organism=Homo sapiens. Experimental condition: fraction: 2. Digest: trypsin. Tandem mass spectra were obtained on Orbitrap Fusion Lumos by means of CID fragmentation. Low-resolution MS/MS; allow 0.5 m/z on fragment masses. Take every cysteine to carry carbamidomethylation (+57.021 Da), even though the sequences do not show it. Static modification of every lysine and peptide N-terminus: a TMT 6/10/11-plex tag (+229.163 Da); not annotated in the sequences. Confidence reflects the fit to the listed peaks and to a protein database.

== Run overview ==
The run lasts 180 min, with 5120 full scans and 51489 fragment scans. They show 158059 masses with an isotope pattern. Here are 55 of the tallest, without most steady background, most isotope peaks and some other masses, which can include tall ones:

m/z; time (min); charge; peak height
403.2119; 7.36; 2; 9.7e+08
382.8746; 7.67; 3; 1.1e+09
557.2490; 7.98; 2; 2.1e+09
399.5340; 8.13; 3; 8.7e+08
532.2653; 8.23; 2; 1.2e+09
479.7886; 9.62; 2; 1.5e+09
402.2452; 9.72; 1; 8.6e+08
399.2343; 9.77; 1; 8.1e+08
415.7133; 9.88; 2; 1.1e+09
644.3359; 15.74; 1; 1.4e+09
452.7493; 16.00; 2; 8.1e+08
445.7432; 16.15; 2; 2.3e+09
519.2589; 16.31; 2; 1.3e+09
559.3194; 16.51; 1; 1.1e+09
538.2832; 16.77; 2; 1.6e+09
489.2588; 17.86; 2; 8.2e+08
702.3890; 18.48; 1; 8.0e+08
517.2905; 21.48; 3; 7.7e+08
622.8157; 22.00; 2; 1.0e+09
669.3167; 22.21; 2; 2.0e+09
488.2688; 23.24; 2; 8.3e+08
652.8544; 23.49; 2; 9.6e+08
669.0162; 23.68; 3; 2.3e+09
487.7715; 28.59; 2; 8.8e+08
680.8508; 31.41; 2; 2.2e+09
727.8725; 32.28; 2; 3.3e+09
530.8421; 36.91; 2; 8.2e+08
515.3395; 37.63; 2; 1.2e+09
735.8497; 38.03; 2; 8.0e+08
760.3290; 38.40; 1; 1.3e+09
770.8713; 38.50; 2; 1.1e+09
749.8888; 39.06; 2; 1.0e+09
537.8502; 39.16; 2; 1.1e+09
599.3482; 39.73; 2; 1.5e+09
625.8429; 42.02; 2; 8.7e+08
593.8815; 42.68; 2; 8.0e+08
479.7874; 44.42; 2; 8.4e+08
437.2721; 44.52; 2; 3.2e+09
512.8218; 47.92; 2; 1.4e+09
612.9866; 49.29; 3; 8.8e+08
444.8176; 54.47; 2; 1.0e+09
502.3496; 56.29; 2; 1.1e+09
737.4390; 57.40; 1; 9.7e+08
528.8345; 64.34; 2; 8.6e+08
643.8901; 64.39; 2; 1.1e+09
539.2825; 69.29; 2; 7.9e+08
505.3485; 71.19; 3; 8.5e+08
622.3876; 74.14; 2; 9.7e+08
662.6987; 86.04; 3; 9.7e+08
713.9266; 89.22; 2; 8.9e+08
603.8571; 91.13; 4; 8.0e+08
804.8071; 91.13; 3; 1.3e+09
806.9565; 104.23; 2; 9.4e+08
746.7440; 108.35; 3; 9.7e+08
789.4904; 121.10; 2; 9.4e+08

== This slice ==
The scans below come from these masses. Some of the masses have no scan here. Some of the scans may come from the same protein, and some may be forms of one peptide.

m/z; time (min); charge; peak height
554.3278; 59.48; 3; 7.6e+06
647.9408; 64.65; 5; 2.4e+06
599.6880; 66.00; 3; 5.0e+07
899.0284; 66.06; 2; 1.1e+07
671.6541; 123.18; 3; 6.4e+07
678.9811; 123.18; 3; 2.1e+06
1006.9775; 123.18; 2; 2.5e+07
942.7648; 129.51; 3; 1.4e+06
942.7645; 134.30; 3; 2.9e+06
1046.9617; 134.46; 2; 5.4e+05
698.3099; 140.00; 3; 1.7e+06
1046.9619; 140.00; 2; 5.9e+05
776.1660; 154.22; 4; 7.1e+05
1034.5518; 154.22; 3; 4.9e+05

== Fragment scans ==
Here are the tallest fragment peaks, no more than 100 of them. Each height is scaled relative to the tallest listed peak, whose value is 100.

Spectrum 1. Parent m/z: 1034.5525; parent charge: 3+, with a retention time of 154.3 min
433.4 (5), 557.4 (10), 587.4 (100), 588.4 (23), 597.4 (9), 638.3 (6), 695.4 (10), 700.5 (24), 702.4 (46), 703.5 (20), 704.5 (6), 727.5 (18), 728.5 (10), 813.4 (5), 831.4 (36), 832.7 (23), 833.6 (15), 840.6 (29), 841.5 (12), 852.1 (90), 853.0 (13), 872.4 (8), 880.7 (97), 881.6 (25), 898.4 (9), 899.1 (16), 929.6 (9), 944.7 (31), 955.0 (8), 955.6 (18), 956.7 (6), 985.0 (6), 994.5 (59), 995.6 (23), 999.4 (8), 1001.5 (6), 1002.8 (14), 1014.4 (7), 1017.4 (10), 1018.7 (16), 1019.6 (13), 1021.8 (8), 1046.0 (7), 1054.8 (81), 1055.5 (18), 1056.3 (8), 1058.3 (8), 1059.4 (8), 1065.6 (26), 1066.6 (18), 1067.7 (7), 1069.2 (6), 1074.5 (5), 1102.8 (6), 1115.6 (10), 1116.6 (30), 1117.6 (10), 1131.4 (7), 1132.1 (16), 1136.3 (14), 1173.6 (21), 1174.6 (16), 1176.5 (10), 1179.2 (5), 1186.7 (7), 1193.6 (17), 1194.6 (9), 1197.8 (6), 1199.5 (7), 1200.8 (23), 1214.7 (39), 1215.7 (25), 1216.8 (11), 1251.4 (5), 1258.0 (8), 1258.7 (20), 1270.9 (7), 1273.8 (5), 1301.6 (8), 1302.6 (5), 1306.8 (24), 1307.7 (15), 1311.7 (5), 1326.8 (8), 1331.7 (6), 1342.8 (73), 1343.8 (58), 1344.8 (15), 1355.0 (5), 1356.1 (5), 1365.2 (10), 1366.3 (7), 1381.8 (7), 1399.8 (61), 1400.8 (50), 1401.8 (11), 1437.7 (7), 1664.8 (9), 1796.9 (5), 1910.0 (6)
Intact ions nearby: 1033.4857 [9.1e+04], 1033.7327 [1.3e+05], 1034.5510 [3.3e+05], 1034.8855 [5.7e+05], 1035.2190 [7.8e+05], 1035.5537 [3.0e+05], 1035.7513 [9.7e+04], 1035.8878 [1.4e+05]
Interpreted peaks: y4+ 587.4 | y15++ 880.7 | y14++ 852.1 | b18++ 1054.8 | b10+ 1342.8 | b11+ 1399.8 | y7+ 994.5 | b10+ 13C 1343.8 | b11+ 13C 1400.8 | y5+ 702.4 | b9+ 1214.7 | y6+ 831.4 | y16++ 944.7 | b6+ 840.6 | y8+ 1065.6 | b9+ 13C 1215.7 | y10+ or b22++ 1306.8 | b11++ 700.5 | y4+ 13C 588.4 | b20++ 1200.8 | y7+ 13C 995.6 | y5+ 13C 703.5 | y8+ 13C 1066.6 | b5+ 727.5 | b7+ 955.6 | y9+ 1193.6 | b19++ 1136.3 | b6+ 13C 841.5 | y9-NH3+ 1176.5 | b3+ 557.4 | b5+ 13C 728.5 | b8+ 1115.6 | y9+ 13C 1194.6 | b14+ 1664.8 | y9++ or b4-NH3+ 597.4 | b15++ 898.4 | b16++ 955.0 | y11+ 1437.7 | a9+ 1186.7 | b11-H2O+ 1381.8 | b7+ 13C 956.7 | y17-H2O++ 985.0 | y2+ 433.4 | y6-H2O+ 813.4 | y20-H2O++ 1179.2
Suggested sequence: TLLGIIDCVQGPPAMLQAYEDPGGK, probability 99%

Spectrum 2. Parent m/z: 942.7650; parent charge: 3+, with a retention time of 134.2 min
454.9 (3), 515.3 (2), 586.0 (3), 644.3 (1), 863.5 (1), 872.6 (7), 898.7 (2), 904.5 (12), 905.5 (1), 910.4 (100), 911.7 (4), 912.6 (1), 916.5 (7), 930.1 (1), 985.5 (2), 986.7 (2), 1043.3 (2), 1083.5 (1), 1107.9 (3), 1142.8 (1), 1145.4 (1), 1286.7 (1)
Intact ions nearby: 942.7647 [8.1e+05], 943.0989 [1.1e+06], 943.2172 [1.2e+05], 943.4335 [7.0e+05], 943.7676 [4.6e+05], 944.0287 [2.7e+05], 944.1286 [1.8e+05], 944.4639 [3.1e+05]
Interpreted peaks: parent-H3PO4+++ 910.4 | y12++ 872.6 | y5++ 454.9 | y7++ 586.0 | y16++ 1107.9 | b7-H3PO4+ 985.5 | b3-H3PO4+ 515.3 | b4-H3PO4+ 644.3
Suggested sequence: SES(+79.97)ELIDELSEDFDRSECK, probability 50% or S(+79.97)ESELIDELSEDFDRSECK, probability 35%

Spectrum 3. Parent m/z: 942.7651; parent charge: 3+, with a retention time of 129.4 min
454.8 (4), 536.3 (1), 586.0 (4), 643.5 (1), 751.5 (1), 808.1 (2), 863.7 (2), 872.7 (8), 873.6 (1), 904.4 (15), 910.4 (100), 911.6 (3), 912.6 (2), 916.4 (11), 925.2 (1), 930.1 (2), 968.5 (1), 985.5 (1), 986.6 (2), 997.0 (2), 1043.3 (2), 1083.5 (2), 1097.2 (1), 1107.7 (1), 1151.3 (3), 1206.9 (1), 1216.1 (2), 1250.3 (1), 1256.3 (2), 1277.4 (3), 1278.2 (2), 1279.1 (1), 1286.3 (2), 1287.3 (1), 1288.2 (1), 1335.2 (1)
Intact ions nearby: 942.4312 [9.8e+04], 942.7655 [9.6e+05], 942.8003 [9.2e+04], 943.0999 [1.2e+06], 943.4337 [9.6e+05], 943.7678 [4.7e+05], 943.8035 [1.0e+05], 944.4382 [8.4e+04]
Interpreted peaks: parent-H3PO4+++ 910.4 | y12++ 872.7 | y7++ 586.0 | y5++ 454.8 | y15++ 1043.3 | y14++ 986.6 | y11++ 808.1
Suggested sequence: SES(+79.97)ELIDELSEDFDRSECK, probability 60% or S(+79.97)ESELIDELSEDFDRSECK, probability 35%

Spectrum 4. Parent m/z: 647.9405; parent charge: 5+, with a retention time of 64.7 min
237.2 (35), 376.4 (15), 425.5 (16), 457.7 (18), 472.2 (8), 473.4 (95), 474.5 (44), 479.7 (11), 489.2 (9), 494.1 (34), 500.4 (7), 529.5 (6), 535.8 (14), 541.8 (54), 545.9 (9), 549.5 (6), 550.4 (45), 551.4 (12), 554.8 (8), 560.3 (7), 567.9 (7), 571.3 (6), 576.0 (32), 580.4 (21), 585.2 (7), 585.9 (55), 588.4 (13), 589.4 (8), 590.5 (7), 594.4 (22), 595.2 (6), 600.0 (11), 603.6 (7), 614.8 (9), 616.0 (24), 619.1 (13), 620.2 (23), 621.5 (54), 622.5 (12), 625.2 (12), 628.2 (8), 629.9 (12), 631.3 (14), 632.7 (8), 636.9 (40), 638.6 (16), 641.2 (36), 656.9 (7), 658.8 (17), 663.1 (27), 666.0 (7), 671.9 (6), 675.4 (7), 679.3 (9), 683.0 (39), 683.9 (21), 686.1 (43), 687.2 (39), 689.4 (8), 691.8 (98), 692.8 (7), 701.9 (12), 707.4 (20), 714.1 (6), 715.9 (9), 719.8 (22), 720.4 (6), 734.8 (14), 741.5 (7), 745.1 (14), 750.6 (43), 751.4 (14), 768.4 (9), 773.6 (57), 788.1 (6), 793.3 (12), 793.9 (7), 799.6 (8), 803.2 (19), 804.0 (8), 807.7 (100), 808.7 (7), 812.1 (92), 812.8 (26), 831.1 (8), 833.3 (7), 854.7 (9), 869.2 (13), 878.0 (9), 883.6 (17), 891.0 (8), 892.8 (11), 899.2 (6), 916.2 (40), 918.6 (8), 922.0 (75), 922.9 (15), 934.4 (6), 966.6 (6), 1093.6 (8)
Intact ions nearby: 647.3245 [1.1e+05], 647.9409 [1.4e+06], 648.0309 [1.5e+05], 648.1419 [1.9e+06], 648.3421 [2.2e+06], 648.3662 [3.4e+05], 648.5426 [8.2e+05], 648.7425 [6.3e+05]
Interpreted peaks: b13++ 807.7 | y2+ 473.4 | y11++ 812.1 | b22+++ 922.0 | b17+++ 773.6 | b9++ 585.9 | b10++ 621.5 | b8++ 550.4 | b11++ 686.1 | b12++ 750.6 | y2++ 237.2 | b7++ 494.1 | y8++ 638.6 | y1+ 376.4 | y12++ 869.2 | y3+ 588.4 | b20+++ 854.7 | y7+ 918.6 | y4+ 675.4 | y3-NH3+ 571.3
Suggested sequence: HLATGNYLAAEENPSYKGDASDPK, probability 99%

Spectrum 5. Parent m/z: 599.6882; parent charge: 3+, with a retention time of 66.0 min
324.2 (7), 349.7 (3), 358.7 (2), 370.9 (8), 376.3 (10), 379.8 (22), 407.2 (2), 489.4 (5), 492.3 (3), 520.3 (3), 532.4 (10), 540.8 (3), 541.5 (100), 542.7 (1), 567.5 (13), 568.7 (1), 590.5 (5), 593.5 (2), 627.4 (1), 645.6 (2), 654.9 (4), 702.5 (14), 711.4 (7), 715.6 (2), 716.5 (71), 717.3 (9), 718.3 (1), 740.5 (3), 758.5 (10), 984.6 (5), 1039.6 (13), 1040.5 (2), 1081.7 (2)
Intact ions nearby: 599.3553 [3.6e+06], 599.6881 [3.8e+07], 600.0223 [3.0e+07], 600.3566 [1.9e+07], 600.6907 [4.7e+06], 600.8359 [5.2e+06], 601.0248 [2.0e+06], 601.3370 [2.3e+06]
Interpreted peaks: y8++ 541.5 | b5+ 716.5 | y5++ 379.8 | b12-H2O++ 702.5 | b8+ 1039.6 | y8-H2O++ 532.4 | y1+ 376.3 | y5+ 758.5 | b5+ 13C 717.3 | b12++ 711.4 | y2+ 489.4 | y3+ 590.5 | y7+ 984.6 | b11++ 654.9 | b8++ 520.3 | y5-H2O+ 740.5 | b6++ 407.2 | b8+ 13C 1040.5 | y8+ 1081.7
Suggested sequence: SIQSAPPEPATLK, probability 99%

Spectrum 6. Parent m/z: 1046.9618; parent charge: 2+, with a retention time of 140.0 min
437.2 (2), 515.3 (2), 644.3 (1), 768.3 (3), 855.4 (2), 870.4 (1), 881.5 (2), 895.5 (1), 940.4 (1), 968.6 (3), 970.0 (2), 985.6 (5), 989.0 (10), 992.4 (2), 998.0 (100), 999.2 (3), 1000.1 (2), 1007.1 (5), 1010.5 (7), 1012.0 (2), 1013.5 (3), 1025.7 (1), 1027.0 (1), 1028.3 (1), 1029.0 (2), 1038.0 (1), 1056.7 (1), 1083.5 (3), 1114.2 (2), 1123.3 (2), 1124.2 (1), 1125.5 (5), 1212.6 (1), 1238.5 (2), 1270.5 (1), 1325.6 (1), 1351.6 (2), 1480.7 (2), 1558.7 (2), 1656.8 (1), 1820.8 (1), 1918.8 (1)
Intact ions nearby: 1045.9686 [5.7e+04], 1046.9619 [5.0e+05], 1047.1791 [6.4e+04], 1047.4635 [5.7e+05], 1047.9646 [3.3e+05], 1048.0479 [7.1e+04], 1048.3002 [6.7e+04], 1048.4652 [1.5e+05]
Interpreted peaks: parent-H3PO4++ 998.0 | y8+ 1010.5 | y9+ 1125.5 | b7-H3PO4+ 985.6 | b7+ 1083.5 | b6+ 968.6 | y6+ 768.3 | b3-H3PO4+ 515.3 | y12+ 1480.7 | y3+ 437.2 | y8-H2O+ 992.4 | b12-H3PO4+ 1558.7 | b5+ 855.4 | b14-H3PO4+ 1820.8 | b14+ 1918.8 | b9+ 1325.6 | b6-H3PO4+ 870.4 | b8+ 1212.6 | b4-H3PO4+ 644.3
Suggested sequence: SES(+79.97)ELIDELSEDFDR, probability 60% or S(+79.97)ESELIDELSEDFDR, probability 35%

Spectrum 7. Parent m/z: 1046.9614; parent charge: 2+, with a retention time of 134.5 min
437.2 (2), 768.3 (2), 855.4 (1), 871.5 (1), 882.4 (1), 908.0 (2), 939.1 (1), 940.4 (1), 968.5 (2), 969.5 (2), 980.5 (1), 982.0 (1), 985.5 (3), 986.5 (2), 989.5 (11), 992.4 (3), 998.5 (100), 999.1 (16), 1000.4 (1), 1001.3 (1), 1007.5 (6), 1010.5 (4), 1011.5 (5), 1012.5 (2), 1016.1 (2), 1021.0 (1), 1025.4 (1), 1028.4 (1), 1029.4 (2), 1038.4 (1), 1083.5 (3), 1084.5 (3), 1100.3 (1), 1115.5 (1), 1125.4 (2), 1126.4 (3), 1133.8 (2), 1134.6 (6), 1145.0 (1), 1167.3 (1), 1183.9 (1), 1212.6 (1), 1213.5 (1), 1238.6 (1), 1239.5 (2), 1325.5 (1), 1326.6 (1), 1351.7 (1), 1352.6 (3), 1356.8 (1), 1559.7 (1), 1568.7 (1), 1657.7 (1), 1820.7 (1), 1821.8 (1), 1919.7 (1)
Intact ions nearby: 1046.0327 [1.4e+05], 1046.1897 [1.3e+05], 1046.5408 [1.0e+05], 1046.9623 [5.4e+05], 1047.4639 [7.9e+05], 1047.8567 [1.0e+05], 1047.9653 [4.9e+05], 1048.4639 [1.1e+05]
Interpreted peaks: parent-H3PO4++ 998.5 | y8+ 1010.5 | b7+ 1083.5 | y8-H2O+ 992.4 | b7-H3PO4+ 985.5 | y9+ 1125.4 | y6+ 768.3 | b6+ 968.5 | y3+ 437.2 | b7-H3PO4+ 13C 986.5 | b8+ 1212.6
Suggested sequence: SES(+79.97)ELIDELSEDFDR, probability 55% or S(+79.97)ESELIDELSEDFDR, probability 40%

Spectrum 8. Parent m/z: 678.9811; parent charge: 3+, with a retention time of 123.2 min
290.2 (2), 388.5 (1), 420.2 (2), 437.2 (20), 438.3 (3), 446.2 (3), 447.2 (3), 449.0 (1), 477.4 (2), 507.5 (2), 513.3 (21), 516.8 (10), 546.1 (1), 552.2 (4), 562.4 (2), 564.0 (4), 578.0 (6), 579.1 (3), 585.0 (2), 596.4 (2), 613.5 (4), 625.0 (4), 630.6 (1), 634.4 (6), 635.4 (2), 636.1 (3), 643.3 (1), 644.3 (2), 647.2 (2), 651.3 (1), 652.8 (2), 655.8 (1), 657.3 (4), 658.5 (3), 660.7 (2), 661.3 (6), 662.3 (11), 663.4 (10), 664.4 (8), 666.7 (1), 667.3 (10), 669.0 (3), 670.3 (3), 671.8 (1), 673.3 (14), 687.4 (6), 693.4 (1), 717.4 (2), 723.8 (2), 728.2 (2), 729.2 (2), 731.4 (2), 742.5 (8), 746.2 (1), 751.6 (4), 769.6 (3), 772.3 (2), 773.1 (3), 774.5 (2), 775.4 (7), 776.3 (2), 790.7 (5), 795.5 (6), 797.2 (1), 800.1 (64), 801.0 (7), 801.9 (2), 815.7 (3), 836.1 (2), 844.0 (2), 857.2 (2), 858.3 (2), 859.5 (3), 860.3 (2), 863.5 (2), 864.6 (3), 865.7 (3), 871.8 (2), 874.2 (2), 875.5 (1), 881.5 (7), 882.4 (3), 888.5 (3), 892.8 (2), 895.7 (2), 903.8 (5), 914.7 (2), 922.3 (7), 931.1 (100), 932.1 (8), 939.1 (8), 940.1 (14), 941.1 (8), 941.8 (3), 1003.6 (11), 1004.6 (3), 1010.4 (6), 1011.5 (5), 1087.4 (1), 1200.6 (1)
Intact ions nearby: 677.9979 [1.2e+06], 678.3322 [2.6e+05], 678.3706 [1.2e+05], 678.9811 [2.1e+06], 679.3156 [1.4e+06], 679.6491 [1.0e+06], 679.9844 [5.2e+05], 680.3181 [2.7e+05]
Interpreted peaks: b14++ 931.1 | b12++ 800.1 | y3+ 437.2 | parent-H2O+++ 673.3 | b7+ 1003.6 | b4+ 662.3 | b10++ 667.3 | y8++ 516.8 | b5+ 775.4 | y13++ 795.5 | y11++ 687.4 | y4+ 552.2 | b2+ 446.2 | b7+ 13C 1004.6 | y3+ 13C 438.3 | b6+ 888.5 | b5+ 13C 776.3 | y6-H2O+ 772.3
Suggested sequence: SESELIDELSEDFDR, carrying a sodium ion in place of a proton (+21.982 Da) at an undetermined site, probability 90%

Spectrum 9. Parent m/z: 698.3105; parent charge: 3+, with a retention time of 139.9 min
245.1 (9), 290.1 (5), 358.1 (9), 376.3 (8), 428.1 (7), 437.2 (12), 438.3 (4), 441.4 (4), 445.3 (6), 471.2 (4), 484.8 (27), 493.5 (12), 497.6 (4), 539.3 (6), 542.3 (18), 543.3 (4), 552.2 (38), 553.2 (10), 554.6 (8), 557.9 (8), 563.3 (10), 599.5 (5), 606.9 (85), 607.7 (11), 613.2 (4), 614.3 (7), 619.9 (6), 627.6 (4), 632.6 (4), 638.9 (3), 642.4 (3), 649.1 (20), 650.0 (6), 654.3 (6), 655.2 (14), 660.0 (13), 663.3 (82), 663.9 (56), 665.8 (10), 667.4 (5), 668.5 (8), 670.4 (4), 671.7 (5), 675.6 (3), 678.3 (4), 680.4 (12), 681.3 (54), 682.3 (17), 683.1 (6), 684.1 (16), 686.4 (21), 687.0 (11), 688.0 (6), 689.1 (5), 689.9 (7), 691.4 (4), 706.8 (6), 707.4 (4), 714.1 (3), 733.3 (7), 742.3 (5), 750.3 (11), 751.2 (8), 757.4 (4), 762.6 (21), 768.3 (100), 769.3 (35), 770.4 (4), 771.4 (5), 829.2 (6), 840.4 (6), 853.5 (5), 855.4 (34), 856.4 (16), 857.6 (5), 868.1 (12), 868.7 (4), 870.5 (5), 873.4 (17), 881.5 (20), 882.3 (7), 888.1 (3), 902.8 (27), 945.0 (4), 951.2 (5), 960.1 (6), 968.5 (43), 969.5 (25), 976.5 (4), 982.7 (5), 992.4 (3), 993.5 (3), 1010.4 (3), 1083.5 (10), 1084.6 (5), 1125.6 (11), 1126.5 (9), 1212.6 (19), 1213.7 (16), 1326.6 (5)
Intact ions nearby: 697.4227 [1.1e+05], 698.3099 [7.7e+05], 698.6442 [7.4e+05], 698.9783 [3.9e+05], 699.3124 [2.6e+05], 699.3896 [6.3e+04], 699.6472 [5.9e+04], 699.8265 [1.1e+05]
Interpreted peaks: y6+ 768.3 | b8++ 606.9 | b9++ 663.3 | y5+ 681.3 | b6+ 968.5 | y4+ 552.2 | y6+ 13C 769.3 | b5+ 855.4 | b6++ 484.8 | b13++ 902.8 | b6+ 13C 969.5 | b11-H2O++ 762.6 | y7+ 881.5 | b8+ 1212.6 | b7++ 542.3 | y5+ 13C 682.3 | b5+ 13C 856.4 | b8+ 13C 1213.7 | y3+ 437.2 | b7-H3PO4++ 493.5 | y9+ 1125.6 | y6-H2O+ 750.3 | parent-H3PO4+++ 665.8 | y9++ 563.3 | y4+ 13C 553.2 | b7+ 1083.5 | y9+ 13C 1126.5 | b8-H3PO4++ 557.9 | y7+ 13C 882.3 | y10++ 619.9 | b7+ 13C 1084.6 | b4+ 742.3 | b6-H3PO4+ 870.5 | b13-H3PO4++ 853.5 | b11++ 771.4 | y7++ 441.4 | b5-H3PO4+ 757.4 | b3+ 613.2 | y3+ 13C 438.3 | y8-H2O+ 992.4 | y8-NH3+ 993.5 | y8+ 1010.4
Suggested sequence: SES(+79.97)ELIDELSEDFDR, probability 70% or S(+79.97)ESELIDELSEDFDR, probability 25%

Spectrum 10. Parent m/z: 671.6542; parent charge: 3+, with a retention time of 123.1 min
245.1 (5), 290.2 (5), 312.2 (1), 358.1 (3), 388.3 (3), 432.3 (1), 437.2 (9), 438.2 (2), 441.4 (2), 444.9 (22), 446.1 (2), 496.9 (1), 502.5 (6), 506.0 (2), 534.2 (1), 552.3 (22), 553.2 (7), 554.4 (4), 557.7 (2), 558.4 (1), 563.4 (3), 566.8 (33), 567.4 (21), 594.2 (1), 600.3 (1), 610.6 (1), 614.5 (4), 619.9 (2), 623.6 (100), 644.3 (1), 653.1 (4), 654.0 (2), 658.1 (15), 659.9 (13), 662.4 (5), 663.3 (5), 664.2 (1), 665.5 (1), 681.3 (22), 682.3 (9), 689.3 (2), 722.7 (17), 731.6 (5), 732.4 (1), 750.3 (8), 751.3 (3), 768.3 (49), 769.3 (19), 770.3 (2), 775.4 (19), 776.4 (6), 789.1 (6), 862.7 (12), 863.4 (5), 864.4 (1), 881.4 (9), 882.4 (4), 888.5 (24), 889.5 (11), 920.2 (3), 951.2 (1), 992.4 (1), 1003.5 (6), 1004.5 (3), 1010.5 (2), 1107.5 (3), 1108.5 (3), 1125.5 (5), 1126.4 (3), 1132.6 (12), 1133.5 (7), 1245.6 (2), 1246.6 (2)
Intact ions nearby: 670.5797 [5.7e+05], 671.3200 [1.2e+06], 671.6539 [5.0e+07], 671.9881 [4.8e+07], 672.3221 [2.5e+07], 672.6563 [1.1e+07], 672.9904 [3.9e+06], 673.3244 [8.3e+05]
Against scan 8, the neutral mass is about 21.98 Da lighter. Shared peaks include scan 8's b4+, b5+, b6+, b7+, y3+ and y4+. Shifted by that mass, divided by the ion's charge: that scan's b14++ to 920.2.
Interpreted peaks: b9++ 623.6 | y6+ 768.3 | b8++ 566.8 | b6+ 888.5 | y5+ 681.3 | b6++ 444.9 | y4+ 552.3 | b5+ 775.4 | y6+ 13C 769.3 | b10-H2O++ 658.1 | b13++ 862.7 | b8+ 1132.6 | b6+ 13C 889.5 | y7+ 881.4 | y5+ 13C 682.3 | y3+ 437.2 | y6-H2O+ 750.3 | y4+ 13C 553.2 | b8+ 13C 1133.5 | b7+ 1003.5 | b5+ 13C 776.4 | b7++ 502.5 | y9+ 1125.5 | y7-H2O+ 863.4 | b4+ 662.4 | y2+ 290.2 | b9-H2O++ 614.5 | y7+ 13C 882.4 | y9+ 13C 1126.4 | y9++ 563.4 | y9-H2O+ 1107.5 | b7+ 13C 1004.5 | b14++ 920.2 | b9+ 1245.6 | b9+ 13C 1246.6 | y8+ 1010.5 | y3+ 13C 438.2 | y7-H2O+ 13C 864.4
Suggested sequence: SESELIDELSEDFDR, probability 99%

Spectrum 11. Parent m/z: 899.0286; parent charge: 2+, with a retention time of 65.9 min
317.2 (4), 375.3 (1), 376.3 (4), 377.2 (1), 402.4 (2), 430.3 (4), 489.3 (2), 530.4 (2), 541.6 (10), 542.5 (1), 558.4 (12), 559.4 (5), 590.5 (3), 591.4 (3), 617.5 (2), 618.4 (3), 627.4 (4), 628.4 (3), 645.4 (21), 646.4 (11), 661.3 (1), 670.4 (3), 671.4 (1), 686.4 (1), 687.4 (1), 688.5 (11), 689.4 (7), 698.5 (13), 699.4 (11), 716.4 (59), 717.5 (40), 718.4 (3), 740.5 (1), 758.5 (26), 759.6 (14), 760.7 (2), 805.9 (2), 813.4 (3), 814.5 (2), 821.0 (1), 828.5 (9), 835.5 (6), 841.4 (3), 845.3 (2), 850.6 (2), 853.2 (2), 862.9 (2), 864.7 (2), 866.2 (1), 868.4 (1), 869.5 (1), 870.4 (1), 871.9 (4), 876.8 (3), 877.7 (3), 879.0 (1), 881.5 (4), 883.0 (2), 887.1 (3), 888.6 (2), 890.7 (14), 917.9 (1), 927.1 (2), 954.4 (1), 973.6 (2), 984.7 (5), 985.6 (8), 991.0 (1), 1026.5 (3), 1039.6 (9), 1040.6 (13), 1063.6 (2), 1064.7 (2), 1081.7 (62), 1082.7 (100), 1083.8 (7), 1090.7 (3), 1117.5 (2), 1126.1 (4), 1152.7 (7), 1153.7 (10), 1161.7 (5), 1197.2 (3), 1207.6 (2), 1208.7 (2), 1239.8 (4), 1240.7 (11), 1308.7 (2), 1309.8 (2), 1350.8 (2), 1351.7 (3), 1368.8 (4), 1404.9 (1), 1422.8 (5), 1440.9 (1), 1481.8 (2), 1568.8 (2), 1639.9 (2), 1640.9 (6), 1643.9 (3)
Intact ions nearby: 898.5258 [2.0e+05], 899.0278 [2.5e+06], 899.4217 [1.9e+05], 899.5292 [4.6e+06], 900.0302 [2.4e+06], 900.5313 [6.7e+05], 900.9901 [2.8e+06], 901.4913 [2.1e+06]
Same neutral mass as scan 5, at another charge and at about the same time. Recurring here: scan 5's b8+, y1+, y2+, y3+, y5+, y7+, y8+ and y8++.
Interpreted peaks: y8+ 1081.7 | b5+ 716.4 | y5+ 758.5 | b4+ 645.4 | y5+ 13C 759.6 | b5-H2O+ 698.5 | b3+ 558.4 | b4+ 13C 646.4 | a5+ 688.5 | y8++ 541.6 | b8+ 1039.6 | y9+ 1152.7 | b3+ 13C 559.4 | y7+ 984.7 | b4-H2O+ 627.4 | b2+ 430.3 | y1+ 376.3 | b1+ 317.2 | y10+ 1239.8 | y3+ 590.5 | b6+ 813.4 | y8-H2O+ 1063.6 | a4+ 617.5 | y2+ 489.3 | a2+ 402.4 | y1+ 13C 377.2
Suggested sequence: SIQSAPPEPATLK, probability 99%

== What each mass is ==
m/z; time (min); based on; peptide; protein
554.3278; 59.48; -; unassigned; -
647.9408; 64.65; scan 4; HLATGNYLAAEENPSYKGDASDPK; ITPR3
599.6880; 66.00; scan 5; SIQSAPPEPATLK; CAST (or a close relative)
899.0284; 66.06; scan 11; SIQSAPPEPATLK; CAST (or a close relative)
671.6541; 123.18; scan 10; SESELIDELSEDFDR; CAST (or a close relative)
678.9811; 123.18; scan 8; SESELIDELSEDFDR and a sodium ion in place of a proton (+21.982 Da), position not fixed by the fragments; CAST (or a close relative)
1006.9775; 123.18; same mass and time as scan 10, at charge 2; SESELIDELSEDFDR; CAST (or a close relative)
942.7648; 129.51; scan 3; SES(+79.97)ELIDELSEDFDRSECK (site uncertain); CAST (or a close relative)
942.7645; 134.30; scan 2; SES(+79.97)ELIDELSEDFDRSECK (site uncertain); CAST (or a close relative)
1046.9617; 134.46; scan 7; SES(+79.97)ELIDELSEDFDR (site uncertain); CAST (or a close relative)
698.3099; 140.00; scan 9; SES(+79.97)ELIDELSEDFDR (site uncertain); CAST (or a close relative)
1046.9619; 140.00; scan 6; SES(+79.97)ELIDELSEDFDR (site uncertain); CAST (or a close relative)
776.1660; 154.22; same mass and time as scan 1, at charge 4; TLLGIIDCVQGPPAMLQAYEDPGGK; ITPR3
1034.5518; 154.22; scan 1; TLLGIIDCVQGPPAMLQAYEDPGGK; ITPR3

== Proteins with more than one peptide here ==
- Scans 1 and 4: 2 peptides of Inositol 1,4,5-trisphosphate-gated calcium channel ITPR3 (ITPR3, Q14573). These scans cover residues 308-331 and 887-911 of its 2671 residues.
- Scans 2, 3, 5, 6, 7, 8, 9, 10 and 11: 3 peptides of Isoform 5 of Calpastatin (CAST, P20810-5). These scans cover residues 412-430 and 462-474 of its 756 residues. Each could also come from a close relative.